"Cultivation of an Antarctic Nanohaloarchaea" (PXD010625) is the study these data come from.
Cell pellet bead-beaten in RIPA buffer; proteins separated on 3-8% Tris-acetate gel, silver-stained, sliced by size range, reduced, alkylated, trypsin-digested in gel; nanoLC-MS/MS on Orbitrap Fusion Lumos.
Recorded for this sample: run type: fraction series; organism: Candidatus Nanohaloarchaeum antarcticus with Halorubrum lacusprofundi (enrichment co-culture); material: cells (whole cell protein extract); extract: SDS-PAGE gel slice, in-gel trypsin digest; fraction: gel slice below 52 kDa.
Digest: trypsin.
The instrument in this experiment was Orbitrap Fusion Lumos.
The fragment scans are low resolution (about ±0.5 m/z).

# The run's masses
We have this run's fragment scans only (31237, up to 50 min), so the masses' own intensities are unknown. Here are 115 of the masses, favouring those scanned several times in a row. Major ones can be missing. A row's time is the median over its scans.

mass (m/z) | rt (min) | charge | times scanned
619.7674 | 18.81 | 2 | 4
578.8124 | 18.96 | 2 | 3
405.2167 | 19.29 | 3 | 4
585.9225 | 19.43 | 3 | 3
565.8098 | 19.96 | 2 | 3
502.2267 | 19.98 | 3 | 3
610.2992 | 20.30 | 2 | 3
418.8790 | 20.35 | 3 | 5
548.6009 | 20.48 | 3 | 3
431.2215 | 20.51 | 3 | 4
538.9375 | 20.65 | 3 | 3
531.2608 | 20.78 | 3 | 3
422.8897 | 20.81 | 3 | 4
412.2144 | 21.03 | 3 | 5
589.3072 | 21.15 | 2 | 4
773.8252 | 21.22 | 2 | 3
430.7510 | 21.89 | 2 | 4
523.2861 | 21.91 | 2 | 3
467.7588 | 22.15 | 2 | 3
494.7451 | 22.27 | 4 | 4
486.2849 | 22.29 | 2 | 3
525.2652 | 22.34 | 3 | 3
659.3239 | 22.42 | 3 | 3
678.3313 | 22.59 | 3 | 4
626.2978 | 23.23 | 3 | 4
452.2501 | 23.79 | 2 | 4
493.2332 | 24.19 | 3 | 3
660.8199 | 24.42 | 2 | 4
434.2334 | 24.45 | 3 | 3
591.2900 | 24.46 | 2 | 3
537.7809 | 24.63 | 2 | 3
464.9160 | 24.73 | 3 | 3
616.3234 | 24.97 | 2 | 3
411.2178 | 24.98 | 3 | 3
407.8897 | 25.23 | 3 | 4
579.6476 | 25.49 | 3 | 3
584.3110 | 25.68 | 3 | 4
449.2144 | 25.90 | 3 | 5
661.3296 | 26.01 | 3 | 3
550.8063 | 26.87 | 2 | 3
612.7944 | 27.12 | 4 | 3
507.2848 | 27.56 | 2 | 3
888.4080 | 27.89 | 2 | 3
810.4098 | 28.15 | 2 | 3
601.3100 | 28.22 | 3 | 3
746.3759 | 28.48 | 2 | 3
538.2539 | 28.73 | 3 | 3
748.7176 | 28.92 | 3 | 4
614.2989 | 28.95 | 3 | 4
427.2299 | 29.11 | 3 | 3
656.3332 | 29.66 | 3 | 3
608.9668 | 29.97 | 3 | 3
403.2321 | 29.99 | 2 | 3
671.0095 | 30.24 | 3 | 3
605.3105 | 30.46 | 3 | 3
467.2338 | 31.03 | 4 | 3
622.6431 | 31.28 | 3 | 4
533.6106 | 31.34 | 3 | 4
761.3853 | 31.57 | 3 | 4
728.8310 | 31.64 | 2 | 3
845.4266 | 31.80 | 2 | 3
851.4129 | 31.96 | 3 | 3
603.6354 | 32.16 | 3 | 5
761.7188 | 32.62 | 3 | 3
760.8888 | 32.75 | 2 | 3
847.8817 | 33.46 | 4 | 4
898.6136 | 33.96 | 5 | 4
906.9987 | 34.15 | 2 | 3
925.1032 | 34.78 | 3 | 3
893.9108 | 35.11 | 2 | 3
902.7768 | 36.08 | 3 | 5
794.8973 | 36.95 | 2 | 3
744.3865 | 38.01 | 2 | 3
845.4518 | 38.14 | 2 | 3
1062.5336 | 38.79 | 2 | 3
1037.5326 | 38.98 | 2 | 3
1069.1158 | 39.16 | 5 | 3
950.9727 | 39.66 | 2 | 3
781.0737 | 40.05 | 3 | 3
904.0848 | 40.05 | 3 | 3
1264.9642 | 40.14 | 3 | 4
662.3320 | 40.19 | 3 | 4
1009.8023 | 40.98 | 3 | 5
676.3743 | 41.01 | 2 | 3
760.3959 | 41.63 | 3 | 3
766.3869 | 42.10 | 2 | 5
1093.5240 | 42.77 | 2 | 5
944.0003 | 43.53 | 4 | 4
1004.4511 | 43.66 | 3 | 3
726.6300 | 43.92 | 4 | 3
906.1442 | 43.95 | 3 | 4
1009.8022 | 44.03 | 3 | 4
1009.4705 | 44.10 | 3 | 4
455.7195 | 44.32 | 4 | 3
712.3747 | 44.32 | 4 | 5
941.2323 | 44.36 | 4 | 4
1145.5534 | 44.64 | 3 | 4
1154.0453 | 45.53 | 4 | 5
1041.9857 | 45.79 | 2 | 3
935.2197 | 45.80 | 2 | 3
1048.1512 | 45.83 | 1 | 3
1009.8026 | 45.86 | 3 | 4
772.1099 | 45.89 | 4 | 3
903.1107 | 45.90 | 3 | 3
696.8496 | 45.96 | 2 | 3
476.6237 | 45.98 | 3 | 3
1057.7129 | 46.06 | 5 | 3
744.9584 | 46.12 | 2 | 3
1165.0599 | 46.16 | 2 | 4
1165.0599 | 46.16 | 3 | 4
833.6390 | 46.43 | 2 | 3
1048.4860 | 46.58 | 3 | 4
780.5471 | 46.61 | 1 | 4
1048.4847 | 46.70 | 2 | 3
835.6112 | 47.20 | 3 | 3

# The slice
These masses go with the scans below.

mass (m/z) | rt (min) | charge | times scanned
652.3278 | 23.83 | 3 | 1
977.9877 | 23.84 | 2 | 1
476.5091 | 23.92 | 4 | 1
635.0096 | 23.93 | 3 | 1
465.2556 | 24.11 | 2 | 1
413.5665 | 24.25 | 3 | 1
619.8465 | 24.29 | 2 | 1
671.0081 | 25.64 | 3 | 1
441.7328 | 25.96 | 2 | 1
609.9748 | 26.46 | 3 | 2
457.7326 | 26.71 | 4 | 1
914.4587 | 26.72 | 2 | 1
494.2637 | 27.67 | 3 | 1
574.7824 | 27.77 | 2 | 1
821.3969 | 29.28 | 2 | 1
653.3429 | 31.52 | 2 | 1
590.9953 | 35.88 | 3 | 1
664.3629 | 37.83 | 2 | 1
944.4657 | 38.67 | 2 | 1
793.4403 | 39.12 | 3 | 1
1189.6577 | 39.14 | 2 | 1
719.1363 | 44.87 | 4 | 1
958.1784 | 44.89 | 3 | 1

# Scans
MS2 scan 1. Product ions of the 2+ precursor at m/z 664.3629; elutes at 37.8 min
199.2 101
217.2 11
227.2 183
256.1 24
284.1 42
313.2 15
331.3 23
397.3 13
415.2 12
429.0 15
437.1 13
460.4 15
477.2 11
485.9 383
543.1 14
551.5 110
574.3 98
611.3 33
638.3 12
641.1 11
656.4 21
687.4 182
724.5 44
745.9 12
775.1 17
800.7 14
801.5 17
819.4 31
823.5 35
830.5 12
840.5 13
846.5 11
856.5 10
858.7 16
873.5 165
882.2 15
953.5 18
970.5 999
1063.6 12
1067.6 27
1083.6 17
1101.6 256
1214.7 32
Likeliest peptide: ILMPWINEGVR
Probability correct: 0.99
Identified fragments:
199.2 a2
227.2 b2
256.1 y2-H2O
331.3 y3
485.9 y8^2
551.5 y9^2
574.3 y5
687.4 y6
873.5 y7
970.5 y8
1101.6 y9
1214.7 y10

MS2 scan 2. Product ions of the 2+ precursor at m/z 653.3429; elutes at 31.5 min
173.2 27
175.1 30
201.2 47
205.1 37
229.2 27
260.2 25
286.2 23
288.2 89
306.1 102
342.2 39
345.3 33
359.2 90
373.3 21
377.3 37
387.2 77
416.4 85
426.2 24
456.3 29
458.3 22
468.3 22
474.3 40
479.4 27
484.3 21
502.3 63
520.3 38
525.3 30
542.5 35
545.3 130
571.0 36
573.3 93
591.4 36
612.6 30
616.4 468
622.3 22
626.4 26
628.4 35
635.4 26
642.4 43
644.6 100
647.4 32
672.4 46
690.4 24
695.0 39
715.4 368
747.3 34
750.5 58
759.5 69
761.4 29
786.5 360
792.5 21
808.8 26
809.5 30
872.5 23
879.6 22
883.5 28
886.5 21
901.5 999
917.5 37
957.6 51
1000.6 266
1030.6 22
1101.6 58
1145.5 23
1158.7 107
Likeliest peptide: FGTVDAVAEAAVR
Probability correct: 0.99
Identified fragments:
175.1 y1
205.1 b2
288.2 b3-H2O
306.1 b3
345.3 y3
377.3 a4
387.2 b4-H2O
416.4 y4
502.3 b5-H2O
520.3 b5
545.3 y5
573.3 b6-H2O
591.4 b6
616.4 y6
644.6 prec-H2O^2
672.4 b7-H2O
690.4 b7
715.4 y7
761.4 b8
786.5 y8
872.5 b9-H2O
883.5 y9-H2O
901.5 y9
1000.6 y10
1101.6 y11
1158.7 y12

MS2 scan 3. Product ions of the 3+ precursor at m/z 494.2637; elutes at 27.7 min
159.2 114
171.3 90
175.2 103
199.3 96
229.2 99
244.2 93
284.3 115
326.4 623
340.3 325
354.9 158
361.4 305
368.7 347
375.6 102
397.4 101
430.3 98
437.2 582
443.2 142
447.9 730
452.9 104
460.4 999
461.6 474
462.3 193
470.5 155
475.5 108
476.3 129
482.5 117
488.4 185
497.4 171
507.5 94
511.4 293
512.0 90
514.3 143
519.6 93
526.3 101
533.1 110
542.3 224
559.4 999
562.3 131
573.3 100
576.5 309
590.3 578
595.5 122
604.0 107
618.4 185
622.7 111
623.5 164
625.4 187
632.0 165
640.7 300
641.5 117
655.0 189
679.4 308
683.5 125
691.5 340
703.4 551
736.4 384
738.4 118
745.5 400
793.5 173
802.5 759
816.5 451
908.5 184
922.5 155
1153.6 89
Likeliest peptide: GDNRVHGWVVSVR
Probability correct: 0.99
Identified fragments:
159.2 immonium W
175.2 y1
340.3 b6^2
361.4 y3
368.7 b7^2
437.2 y11^3
443.2 b4
452.9 b8-H2O^2
460.4 y4
470.5 y8^2
475.5 y12^3
488.4 prec-H2O^3
514.3 a5
542.3 b5
559.4 y5
595.5 b11-H2O^2
655.0 y11^2
679.4 b6
736.4 b7
745.5 y6
802.5 y7
922.5 b8

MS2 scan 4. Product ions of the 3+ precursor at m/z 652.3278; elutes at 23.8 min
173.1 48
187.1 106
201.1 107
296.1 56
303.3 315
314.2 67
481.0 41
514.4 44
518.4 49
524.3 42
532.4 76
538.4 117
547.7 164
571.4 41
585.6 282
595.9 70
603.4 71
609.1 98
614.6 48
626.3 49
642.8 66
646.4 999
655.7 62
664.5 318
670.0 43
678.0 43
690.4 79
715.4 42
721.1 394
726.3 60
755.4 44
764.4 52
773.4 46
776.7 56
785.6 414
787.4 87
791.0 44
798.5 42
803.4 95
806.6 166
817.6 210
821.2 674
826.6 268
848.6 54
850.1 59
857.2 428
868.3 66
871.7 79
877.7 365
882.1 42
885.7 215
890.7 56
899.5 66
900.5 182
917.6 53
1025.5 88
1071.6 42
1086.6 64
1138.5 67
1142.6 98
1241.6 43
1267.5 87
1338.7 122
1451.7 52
Likeliest peptide: EALAELHDEGTVDRDKR picked at isotope +1
Probability correct: 0.99
Identified fragments:
173.1 a2
201.1 b2
296.1 b3-H2O
303.3 y2
314.2 b3
514.4 b5
538.4 y9^2
547.7 y14^3
585.6 y15^3
595.9 y10^2
609.1 y16^3
646.4 prec-H2O^3
664.5 y11^2
721.1 y12^2
764.4 b7
785.6 y13^2
817.6 b15-H2O^2
821.2 y14^2
826.6 b15^2
877.7 y15^2
890.7 b16^2

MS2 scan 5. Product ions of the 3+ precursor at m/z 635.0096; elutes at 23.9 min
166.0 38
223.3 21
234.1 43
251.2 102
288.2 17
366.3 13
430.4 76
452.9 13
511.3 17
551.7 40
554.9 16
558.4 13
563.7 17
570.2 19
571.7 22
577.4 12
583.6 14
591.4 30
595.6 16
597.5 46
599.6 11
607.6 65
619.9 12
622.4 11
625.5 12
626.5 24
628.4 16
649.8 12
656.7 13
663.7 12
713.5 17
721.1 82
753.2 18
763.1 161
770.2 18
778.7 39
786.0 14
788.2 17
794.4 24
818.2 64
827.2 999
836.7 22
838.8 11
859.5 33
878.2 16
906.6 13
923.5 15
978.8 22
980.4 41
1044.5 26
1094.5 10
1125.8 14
Likeliest peptide: IHPDNLAPADVRETARK
Probability correct: 0.90
Identified fragments:
223.3 a2
251.2 b2
551.7 y15^3
571.7 y10^2
597.5 y16^3
607.6 y11^2
721.1 y13^2
778.7 y14^2
818.2 y15-H2O^2
827.2 y15^2
859.5 y7
1044.5 b10

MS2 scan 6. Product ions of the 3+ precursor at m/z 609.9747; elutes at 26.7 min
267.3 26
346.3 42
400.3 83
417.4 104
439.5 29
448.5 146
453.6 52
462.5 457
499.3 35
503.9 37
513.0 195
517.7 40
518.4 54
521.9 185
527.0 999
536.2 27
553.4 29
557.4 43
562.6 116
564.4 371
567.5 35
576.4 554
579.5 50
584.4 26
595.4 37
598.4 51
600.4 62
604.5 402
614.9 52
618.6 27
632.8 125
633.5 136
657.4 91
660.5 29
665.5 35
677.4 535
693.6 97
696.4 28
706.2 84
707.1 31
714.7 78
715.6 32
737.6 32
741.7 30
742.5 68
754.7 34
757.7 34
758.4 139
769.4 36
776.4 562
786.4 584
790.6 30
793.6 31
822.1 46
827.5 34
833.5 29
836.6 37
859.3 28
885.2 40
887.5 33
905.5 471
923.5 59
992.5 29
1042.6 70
Likeliest peptide: RAGDVTGEHEVLFAGNR
Probability correct: 0.99
Identified fragments:
267.3 b3-H2O
346.3 y3
400.3 b4
417.4 y4
462.5 b9^2
499.3 b5
513.0 y9-H2O^2
521.9 y9^2
527.0 b10^2
564.4 y5
576.4 b11^2
600.4 b6
614.9 y11^2
632.8 b12^2
657.4 b7
665.5 y12^2
677.4 y6
706.2 b13^2 or y13-H2O^2
758.4 y7-H2O
776.4 y7
786.4 b8
836.6 y16^2
887.5 y8-H2O
905.5 y8
923.5 b9
1042.6 y9

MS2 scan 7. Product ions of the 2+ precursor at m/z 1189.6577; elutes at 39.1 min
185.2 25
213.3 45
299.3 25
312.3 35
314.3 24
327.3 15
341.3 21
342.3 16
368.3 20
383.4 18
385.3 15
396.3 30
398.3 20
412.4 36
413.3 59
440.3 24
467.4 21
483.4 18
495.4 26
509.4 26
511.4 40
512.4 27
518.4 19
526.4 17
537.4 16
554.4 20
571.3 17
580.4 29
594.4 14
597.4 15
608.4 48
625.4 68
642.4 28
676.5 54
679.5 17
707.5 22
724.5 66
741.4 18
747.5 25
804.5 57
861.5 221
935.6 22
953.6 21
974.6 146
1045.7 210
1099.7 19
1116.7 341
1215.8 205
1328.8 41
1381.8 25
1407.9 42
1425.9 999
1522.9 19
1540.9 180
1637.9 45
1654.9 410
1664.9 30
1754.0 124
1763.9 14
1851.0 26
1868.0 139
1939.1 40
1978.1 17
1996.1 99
Likeliest peptide: VIVAGANVNDPIVAALGGAGTTIER
Probability correct: 0.99
Identified fragments:
185.2 a2
213.3 b2
312.3 b3
383.4 b4
412.4 a5
440.3 b5
511.4 b6
518.4 y4
608.4 b7-NH3
625.4 b7
676.5 y6
707.5 b8-NH3
724.5 b8
747.5 y7
804.5 y8
861.5 y9
935.6 b10-H2O
953.6 b10
974.6 y10
1045.7 y11
1099.7 y12-NH3
1116.7 y12
1215.8 y13
1328.8 y14
1407.9 y15-H2O
1425.9 y15
1522.9 y16-H2O
1540.9 y16
1637.9 y17-NH3
1654.9 y17
1754.0 y18
1851.0 y19-NH3
1868.0 y19
1939.1 y20
1996.1 y21

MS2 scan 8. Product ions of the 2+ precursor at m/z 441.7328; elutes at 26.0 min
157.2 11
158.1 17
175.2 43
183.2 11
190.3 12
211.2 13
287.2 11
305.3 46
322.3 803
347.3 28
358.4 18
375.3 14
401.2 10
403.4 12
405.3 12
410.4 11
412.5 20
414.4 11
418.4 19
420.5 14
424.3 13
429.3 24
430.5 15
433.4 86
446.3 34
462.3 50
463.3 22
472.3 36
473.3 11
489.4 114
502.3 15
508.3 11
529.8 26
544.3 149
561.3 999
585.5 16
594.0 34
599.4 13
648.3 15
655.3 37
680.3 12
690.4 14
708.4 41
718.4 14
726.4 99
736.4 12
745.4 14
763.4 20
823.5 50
Likeliest peptide: RAFADFR
Probability correct: 0.99
Identified fragments:
175.2 y1
305.3 y2-NH3
322.3 y2
347.3 a3
429.3 b4-NH3
446.3 b4
544.3 b5-NH3
561.3 b5
655.3 y5
726.4 y6

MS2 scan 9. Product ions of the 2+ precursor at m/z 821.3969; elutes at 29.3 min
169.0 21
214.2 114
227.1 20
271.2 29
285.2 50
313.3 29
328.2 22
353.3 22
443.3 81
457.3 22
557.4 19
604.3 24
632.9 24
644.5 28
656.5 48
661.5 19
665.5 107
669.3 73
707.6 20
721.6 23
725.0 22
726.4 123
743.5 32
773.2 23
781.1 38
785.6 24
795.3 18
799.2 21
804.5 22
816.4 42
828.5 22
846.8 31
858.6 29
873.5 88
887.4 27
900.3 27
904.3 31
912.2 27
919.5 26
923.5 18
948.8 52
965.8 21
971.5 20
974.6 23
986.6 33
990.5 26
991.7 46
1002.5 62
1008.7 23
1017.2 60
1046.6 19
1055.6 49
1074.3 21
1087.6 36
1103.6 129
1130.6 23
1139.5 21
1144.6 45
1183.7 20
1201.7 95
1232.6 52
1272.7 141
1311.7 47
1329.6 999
Likeliest peptide: AAAVPETEFPE[+57.0215]PGNR
Probability correct: 0.40
Not ruled out: AAAVPETE[+57.0215]FPEPGNR - 0.35; anything else - 0.25
Identified fragments for the first candidate:
214.2 b3
271.2 y2-H2O
285.2 a4
313.3 b4
328.2 y3-H2O
443.3 y4
665.5 y11^2
726.4 y6
873.5 y7
1002.5 y8
1103.6 y9
1232.6 y10
1311.7 y11-H2O
1329.6 y11

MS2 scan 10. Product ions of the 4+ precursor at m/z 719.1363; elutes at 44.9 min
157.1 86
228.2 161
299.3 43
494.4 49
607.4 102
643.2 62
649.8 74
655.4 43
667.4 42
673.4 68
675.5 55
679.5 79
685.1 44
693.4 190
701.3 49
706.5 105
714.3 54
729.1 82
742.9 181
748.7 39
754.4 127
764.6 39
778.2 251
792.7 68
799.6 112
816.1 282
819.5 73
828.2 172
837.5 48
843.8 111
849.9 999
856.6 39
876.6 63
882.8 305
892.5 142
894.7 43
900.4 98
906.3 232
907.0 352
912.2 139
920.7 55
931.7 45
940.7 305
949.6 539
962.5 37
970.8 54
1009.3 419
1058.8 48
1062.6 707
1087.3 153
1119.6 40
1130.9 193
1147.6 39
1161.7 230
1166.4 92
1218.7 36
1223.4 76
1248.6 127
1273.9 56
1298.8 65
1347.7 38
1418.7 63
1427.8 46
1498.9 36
Likeliest peptide: GVAVTNASGVHGPNIAEHVLGWVLTFAR picked at isotope +1
Probability correct: 0.99
Identified fragments:
157.1 b2
228.2 b3
299.3 a4
494.4 y4
607.4 y5
649.8 y11^2
706.5 y6
754.4 y21^3
778.2 y22^3
816.1 y23^3
843.8 y24-H2O^3 or y24-NH3^3
849.9 y24^3
882.8 y25^3
892.5 y7
900.4 b27^3 or y26-H2O^3
906.3 b19^2 or y26^3
912.2 y16^2
940.7 y17^2
949.6 y8
962.5 b20^2
1009.3 y18^2
1058.8 y19^2
1062.6 y9
1087.3 y20^2
1130.9 y21^2
1147.6 b13
1161.7 y10
1166.4 y22^2
1223.4 y23^2
1273.9 y24^2
1298.8 y11
1498.9 y13

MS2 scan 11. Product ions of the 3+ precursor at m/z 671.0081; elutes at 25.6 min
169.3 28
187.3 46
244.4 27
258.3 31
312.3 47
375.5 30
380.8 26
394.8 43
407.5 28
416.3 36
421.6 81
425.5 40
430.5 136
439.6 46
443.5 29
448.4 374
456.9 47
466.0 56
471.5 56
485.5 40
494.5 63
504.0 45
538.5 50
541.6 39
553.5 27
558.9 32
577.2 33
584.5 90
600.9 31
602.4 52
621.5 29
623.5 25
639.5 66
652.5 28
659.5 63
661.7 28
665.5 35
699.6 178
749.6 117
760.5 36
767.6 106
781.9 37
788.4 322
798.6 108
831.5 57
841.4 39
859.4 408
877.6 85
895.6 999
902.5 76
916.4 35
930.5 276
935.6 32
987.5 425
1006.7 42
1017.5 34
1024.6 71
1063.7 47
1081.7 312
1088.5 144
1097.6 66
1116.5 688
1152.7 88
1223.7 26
Likeliest peptide: unidentified

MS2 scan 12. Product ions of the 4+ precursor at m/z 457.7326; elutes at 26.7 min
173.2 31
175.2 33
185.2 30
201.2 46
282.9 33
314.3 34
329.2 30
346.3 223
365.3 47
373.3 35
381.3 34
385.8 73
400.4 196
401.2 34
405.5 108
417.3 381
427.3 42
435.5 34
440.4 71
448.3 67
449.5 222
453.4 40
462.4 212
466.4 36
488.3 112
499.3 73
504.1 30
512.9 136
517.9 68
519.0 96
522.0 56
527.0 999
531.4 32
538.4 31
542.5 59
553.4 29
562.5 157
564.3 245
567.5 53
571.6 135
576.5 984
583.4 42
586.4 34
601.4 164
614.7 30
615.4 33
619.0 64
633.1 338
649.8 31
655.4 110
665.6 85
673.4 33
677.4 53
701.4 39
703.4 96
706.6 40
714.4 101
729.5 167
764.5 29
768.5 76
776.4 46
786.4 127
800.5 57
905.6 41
Same neutral mass as scan 6, at another charge and at about the same time. Recurring here: scan 6's y3, y4, y5, y6, y7, y8, y9^2 and y12^2.
Likeliest peptide: RAGDVTGEHEVLFAGNR
Probability correct: 0.99
Identified fragments:
175.2 y1
346.3 y3
417.3 y4
462.4 b9^2
499.3 b5
512.9 y9-H2O^2
522.0 y9^2
527.0 b10^2
564.3 y5
576.5 b11^2
583.4 b6-NH3
586.4 y10^2
633.1 b12^2
665.6 y12^2
677.4 y6
776.4 y7
786.4 b8
905.6 y8

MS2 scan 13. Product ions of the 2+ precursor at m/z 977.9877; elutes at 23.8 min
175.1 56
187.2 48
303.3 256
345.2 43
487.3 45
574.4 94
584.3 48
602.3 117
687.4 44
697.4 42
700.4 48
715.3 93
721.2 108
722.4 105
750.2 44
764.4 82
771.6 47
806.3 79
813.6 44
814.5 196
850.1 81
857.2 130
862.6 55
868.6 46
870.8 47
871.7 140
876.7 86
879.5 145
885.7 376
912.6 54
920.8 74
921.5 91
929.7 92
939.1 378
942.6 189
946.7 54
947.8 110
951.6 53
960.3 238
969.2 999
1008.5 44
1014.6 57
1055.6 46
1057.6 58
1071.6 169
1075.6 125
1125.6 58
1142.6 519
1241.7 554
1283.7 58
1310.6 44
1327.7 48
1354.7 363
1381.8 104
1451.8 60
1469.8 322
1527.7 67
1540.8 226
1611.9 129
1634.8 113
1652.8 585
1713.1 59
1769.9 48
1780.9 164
Likeliest peptide: EALAELHDEGTVDRDKR picked at isotope +1
Probability correct: 0.90
Not ruled out: LAAAC[+57.0215]DVGVETVRFYQR - 0.05
Identified fragments for the first candidate:
175.1 y1
303.3 y2
574.4 y4
721.2 y12^2
764.4 b7
771.6 y6-NH3
868.6 y15-H2O^2
879.5 b8
946.7 y8
1008.5 b9
1057.6 y9-H2O
1075.6 y9
1310.6 y11-NH3
1327.7 y11
1634.8 b15-NH3

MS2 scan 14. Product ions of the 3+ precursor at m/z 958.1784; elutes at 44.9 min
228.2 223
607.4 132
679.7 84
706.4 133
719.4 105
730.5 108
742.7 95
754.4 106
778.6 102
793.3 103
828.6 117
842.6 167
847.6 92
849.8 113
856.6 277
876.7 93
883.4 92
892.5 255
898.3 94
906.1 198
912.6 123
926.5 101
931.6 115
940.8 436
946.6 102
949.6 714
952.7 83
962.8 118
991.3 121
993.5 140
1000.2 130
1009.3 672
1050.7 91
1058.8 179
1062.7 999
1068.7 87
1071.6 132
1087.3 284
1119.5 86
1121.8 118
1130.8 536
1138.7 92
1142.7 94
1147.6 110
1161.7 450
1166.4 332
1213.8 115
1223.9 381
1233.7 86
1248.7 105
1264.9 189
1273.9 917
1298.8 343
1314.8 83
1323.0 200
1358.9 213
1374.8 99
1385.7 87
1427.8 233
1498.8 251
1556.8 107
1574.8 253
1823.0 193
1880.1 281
Likeliest peptide: GVAVTNASGVHGPNIAEHVLGWVLTFAR
Probability correct: 0.99
Identified fragments:
228.2 b3
607.4 y5
706.4 y6
754.4 y21^3
847.6 b18-H2O^2
849.8 y24^3
856.6 b18^2 or b10
876.7 b26^3 or y25-H2O^3
892.5 y7
906.1 b19^2
931.6 y17-H2O^2 or y8-H2O
940.8 y17^2
949.6 y8
962.8 b20^2
991.3 b21^2
993.5 b11
1000.2 y18-H2O^2
1009.3 y18^2
1050.7 b12
1058.8 y19^2
1062.7 y9
1087.3 y20^2
1121.8 y21-H2O^2
1130.8 y21^2
1147.6 b13
1161.7 y10
1166.4 y22^2
1264.9 y24-H2O^2
1273.9 y24^2
1298.8 y11
1358.9 y26^2
1374.8 b15
1427.8 y12
1498.8 y13
1556.8 b17-H2O
1574.8 b17
1823.0 y16
1880.1 y17

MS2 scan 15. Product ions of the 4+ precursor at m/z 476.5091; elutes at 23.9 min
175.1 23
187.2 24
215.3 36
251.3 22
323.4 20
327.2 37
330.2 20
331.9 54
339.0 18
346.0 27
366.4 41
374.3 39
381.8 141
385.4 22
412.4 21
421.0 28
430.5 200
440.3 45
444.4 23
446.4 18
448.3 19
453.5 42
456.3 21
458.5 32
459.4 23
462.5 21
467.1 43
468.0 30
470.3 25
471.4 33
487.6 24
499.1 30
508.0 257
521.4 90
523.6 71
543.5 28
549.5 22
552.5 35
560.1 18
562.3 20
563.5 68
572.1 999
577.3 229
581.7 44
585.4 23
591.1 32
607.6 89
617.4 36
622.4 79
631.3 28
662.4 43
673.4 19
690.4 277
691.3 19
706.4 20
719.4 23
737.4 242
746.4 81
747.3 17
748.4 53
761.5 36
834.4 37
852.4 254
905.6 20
Likeliest peptide: IHPDNLAPADVRETARK
Probability correct: 0.99
Identified fragments:
330.2 b3-H2O
374.3 y3
430.5 y7^2
572.1 y10^2
577.3 b5
607.6 y11^2
690.4 b6
691.3 b6 iso1
761.5 b7

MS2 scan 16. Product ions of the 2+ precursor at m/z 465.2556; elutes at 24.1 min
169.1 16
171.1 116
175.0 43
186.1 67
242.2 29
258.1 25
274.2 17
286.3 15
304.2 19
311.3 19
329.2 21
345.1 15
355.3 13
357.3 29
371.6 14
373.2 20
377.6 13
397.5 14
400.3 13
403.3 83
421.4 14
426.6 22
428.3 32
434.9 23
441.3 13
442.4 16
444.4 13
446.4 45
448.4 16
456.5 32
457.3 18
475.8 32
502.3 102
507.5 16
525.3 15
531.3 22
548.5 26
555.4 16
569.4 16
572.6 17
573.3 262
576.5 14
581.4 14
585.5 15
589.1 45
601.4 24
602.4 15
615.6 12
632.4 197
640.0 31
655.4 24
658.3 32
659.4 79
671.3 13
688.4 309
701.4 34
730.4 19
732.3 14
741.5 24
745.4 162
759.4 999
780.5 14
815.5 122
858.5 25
Likeliest peptide: AVADAVVER
Probability correct: 0.99
Identified fragments:
171.1 b2
175.0 y1
242.2 b3
329.2 a4
357.3 b4
403.3 y3
428.3 b5
456.5 prec-H2O^2
502.3 y4
573.3 y5
688.4 y6
741.5 y7-H2O
759.4 y7
858.5 y8

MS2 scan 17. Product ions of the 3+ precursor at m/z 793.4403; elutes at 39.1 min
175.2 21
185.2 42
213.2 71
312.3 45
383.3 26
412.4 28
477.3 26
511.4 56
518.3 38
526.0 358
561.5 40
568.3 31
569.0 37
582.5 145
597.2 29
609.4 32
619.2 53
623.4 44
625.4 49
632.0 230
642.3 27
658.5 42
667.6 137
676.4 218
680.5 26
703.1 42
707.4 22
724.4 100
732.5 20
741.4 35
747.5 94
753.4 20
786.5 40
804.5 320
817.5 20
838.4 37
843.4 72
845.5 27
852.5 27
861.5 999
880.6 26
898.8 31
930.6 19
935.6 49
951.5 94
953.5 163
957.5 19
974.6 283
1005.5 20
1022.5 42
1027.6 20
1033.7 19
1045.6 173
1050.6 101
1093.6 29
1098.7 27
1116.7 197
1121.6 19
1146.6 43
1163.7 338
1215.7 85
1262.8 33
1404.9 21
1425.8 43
The same neutral mass as scan 7, in a different charge state and at about the same time. Shared peaks include that scan's y7, y8, y9, y10, y11, y12, y13 and y15.
Likeliest peptide: VIVAGANVNDPIVAALGGAGTTIER
Probability correct: 0.99
Identified fragments:
175.2 y1
185.2 a2
213.2 b2
312.3 b3
383.3 b4
511.4 b6
518.3 y4
526.0 b11^2
582.5 b12^2
625.4 b7
632.0 b13^2
667.6 b14^2
676.4 y6
703.1 b15^2
707.4 b8-NH3
724.4 b8
747.5 y7
786.5 y8-H2O
804.5 y8
838.4 b9
843.4 y9-H2O
861.5 y9
880.6 b20^2
935.6 b10-H2O
953.5 b10
974.6 y10
1022.5 a11
1045.6 y11
1050.6 b11
1098.7 y12-H2O
1116.7 y12
1146.6 b12-NH3
1163.7 b12
1215.7 y13
1262.8 b13
1404.9 b15
1425.8 y15

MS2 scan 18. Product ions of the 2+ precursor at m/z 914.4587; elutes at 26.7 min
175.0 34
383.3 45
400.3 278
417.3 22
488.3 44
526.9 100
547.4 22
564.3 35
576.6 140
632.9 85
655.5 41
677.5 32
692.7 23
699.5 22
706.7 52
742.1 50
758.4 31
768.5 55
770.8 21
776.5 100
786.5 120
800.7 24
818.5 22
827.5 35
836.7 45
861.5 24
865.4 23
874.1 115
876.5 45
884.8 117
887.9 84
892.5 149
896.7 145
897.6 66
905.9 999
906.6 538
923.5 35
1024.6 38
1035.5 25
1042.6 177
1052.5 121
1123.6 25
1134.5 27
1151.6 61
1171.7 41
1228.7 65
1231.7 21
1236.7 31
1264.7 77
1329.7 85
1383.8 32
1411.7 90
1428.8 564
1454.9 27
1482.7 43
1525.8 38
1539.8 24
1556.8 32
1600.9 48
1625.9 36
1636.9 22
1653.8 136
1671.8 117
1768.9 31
The same neutral mass as scan 6, in a different charge state and at about the same time. Recurring here: that scan's b11^2, b12^2, y4, y5, y6, y7, y9 and y16^2.
Likeliest peptide: RAGDVTGEHEVLFAGNR
Probability correct: 0.99
Identified fragments:
175.0 y1
383.3 b4-NH3
400.3 b4
417.3 y4
526.9 b10^2
547.4 y5-NH3
564.3 y5
576.6 b11^2
632.9 b12^2
677.5 y6
768.5 b8-H2O
776.5 y7
786.5 b8
836.7 y16^2
905.9 prec-H2O^2
923.5 b9
1035.5 b10-NH3
1042.6 y9
1052.5 b10
1123.6 a11
1134.5 b11-NH3
1151.6 b11
1171.7 y10
1228.7 y11
1236.7 a12
1264.7 b12
1329.7 y12
1383.8 a13
1411.7 b13
1428.8 y13
1454.9 a14
1482.7 b14
1525.8 y14-H2O
1539.8 b15
1600.9 y15
1625.9 a16
1636.9 b16-NH3
1653.8 b16
1671.8 y16

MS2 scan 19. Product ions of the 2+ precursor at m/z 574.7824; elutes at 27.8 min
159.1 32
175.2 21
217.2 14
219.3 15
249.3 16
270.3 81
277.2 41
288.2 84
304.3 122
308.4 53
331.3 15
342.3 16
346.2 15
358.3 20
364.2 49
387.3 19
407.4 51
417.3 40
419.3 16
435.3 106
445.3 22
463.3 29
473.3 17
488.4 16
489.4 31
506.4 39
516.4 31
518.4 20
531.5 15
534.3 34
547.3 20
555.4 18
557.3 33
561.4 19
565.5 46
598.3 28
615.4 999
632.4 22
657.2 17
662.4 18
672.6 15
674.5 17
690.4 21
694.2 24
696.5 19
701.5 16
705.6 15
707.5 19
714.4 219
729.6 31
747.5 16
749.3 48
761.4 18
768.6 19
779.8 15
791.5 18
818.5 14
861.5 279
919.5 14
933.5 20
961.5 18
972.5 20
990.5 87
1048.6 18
Likeliest peptide: ASEFVPVDER
Probability correct: 0.99
Identified fragments:
159.1 b2
175.2 y1
270.3 b3-H2O
288.2 b3
304.3 y2
308.4 y5^2
407.4 a4
417.3 b4-H2O
435.3 b4
506.4 a5
516.4 b5-H2O
534.3 b5
598.3 y5-NH3
615.4 y5
714.4 y6
861.5 y7
972.5 y8-H2O
990.5 y8

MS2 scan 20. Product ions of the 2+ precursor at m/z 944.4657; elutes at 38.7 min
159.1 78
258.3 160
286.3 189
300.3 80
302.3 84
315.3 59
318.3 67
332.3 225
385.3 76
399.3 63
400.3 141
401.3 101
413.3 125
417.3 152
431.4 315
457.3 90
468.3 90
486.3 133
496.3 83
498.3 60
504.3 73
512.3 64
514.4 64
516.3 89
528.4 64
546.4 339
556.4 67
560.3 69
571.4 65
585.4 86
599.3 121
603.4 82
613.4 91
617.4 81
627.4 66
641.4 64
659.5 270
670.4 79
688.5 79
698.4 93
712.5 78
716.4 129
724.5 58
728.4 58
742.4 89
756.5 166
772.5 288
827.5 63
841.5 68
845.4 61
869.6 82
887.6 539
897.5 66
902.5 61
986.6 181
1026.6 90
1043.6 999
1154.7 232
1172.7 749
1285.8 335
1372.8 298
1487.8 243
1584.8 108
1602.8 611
Likeliest peptide: [+42.0106]-GDWNNSDAVEPIFILR
Probability correct: 0.55
Not ruled out: anything else - 0.45
Identified fragments:
159.1 immonium W
498.3 b4-NH3
716.4 b6
869.6 y7-H2O
887.6 y7
902.5 b8
986.6 y8
1154.7 y10-H2O
1172.7 y10
1487.8 y13

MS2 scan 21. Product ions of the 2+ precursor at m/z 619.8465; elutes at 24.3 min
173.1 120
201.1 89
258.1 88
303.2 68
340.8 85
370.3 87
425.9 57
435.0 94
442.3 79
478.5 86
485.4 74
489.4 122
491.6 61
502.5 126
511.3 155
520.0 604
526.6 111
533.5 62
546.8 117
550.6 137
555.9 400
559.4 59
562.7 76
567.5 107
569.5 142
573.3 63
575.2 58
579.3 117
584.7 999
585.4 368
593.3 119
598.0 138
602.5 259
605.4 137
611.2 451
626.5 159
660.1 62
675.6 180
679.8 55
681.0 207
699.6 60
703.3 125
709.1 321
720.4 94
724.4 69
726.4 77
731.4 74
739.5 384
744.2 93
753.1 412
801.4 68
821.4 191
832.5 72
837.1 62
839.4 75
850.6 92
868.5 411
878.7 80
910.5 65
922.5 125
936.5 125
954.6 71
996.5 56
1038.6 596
Likeliest peptide: TVGIEHLADRK
Probability correct: 0.99
Identified fragments:
173.1 a2
201.1 b2
258.1 b3
303.2 y2
370.3 y6^2
435.0 y7^2
489.4 y4
491.6 y8^2
520.0 y9^2
546.8 b10^2
569.5 y10^2
602.5 y5
611.2 prec-H2O^2
739.5 y6
821.4 b8
868.5 y7
936.5 b9
1038.6 y9

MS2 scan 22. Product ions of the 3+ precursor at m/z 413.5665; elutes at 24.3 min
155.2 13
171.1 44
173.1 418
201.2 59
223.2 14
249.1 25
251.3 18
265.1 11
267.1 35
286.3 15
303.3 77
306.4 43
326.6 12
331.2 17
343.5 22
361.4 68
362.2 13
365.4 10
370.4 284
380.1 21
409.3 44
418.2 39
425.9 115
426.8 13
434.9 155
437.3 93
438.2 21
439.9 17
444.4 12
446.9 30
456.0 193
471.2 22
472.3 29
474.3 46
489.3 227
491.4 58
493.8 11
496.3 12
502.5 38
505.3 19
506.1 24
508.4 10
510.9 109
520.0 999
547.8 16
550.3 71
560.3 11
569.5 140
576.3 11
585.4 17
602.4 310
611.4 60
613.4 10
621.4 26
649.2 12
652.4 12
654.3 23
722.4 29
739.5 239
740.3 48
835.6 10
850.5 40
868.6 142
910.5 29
The same neutral mass as scan 21, in a different charge state and at about the same time. Shared peaks include scan 21's y5, y6, y6^2, y7, y7^2, y8^2, y9^2 and y10^2.
Likeliest peptide: TVGIEHLADRK
Probability correct: 0.99
Identified fragments:
173.1 a2
201.2 b2
303.3 y2
370.4 y6^2
418.2 y3
425.9 y7-H2O^2
434.9 y7^2
471.2 y4-H2O
472.3 y4-NH3
489.3 y4
491.4 y8^2
510.9 y9-H2O^2
520.0 y9^2
569.5 y10^2
602.4 y5
739.5 y6
740.3 y6 iso1
850.5 y7-H2O
868.6 y7

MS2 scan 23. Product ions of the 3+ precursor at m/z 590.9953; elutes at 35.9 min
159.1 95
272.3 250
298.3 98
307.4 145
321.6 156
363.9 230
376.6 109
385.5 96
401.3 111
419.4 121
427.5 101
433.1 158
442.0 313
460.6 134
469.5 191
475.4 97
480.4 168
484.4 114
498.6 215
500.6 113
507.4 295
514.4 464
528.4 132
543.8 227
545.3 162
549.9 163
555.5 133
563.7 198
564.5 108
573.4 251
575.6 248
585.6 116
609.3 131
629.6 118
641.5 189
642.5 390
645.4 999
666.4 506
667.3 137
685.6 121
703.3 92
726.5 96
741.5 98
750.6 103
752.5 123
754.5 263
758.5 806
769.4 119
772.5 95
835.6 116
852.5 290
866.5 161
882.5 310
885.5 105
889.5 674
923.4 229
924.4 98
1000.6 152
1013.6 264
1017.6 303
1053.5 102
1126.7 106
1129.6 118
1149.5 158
Likeliest peptide: KRNEILQMLMLEPR
Probability correct: 0.99
Identified fragments:
272.3 y2
401.3 y3
442.0 b7^2
507.4 b8^2
514.4 y4
528.4 b4
629.6 b10^2
641.5 b5
645.4 y5
726.5 a6
741.5 b12-H2O^2 or y6-NH3
750.6 b12^2
754.5 b6
758.5 y6
882.5 b7
889.5 y7
1000.6 y8-NH3
1013.6 b8
1017.6 y8
1126.7 b9

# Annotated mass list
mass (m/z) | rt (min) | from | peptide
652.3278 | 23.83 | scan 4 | EALAELHDEGTVDRDKR picked at isotope +1
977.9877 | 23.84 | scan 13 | EALAELHDEGTVDRDKR picked at isotope +1
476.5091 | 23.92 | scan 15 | IHPDNLAPADVRETARK
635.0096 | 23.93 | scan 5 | IHPDNLAPADVRETARK
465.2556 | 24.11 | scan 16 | AVADAVVER
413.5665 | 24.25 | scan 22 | TVGIEHLADRK
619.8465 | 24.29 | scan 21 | TVGIEHLADRK
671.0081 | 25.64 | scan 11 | no label
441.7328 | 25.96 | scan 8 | RAFADFR
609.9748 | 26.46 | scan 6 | RAGDVTGEHEVLFAGNR
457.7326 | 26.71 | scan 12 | RAGDVTGEHEVLFAGNR
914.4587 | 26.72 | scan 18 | RAGDVTGEHEVLFAGNR
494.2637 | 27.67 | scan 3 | GDNRVHGWVVSVR
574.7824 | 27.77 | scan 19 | ASEFVPVDER
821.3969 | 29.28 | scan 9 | AAAVPETEFPE[+57.0215]PGNR (only a guess)
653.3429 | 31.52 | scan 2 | FGTVDAVAEAAVR
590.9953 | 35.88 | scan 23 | KRNEILQMLMLEPR
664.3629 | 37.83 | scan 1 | ILMPWINEGVR
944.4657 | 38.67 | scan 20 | [+42.0106]-GDWNNSDAVEPIFILR (uncertain)
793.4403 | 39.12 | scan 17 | VIVAGANVNDPIVAALGGAGTTIER
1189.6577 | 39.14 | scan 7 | VIVAGANVNDPIVAALGGAGTTIER
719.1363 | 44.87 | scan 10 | GVAVTNASGVHGPNIAEHVLGWVLTFAR picked at isotope +1
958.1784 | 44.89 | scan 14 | GVAVTNASGVHGPNIAEHVLGWVLTFAR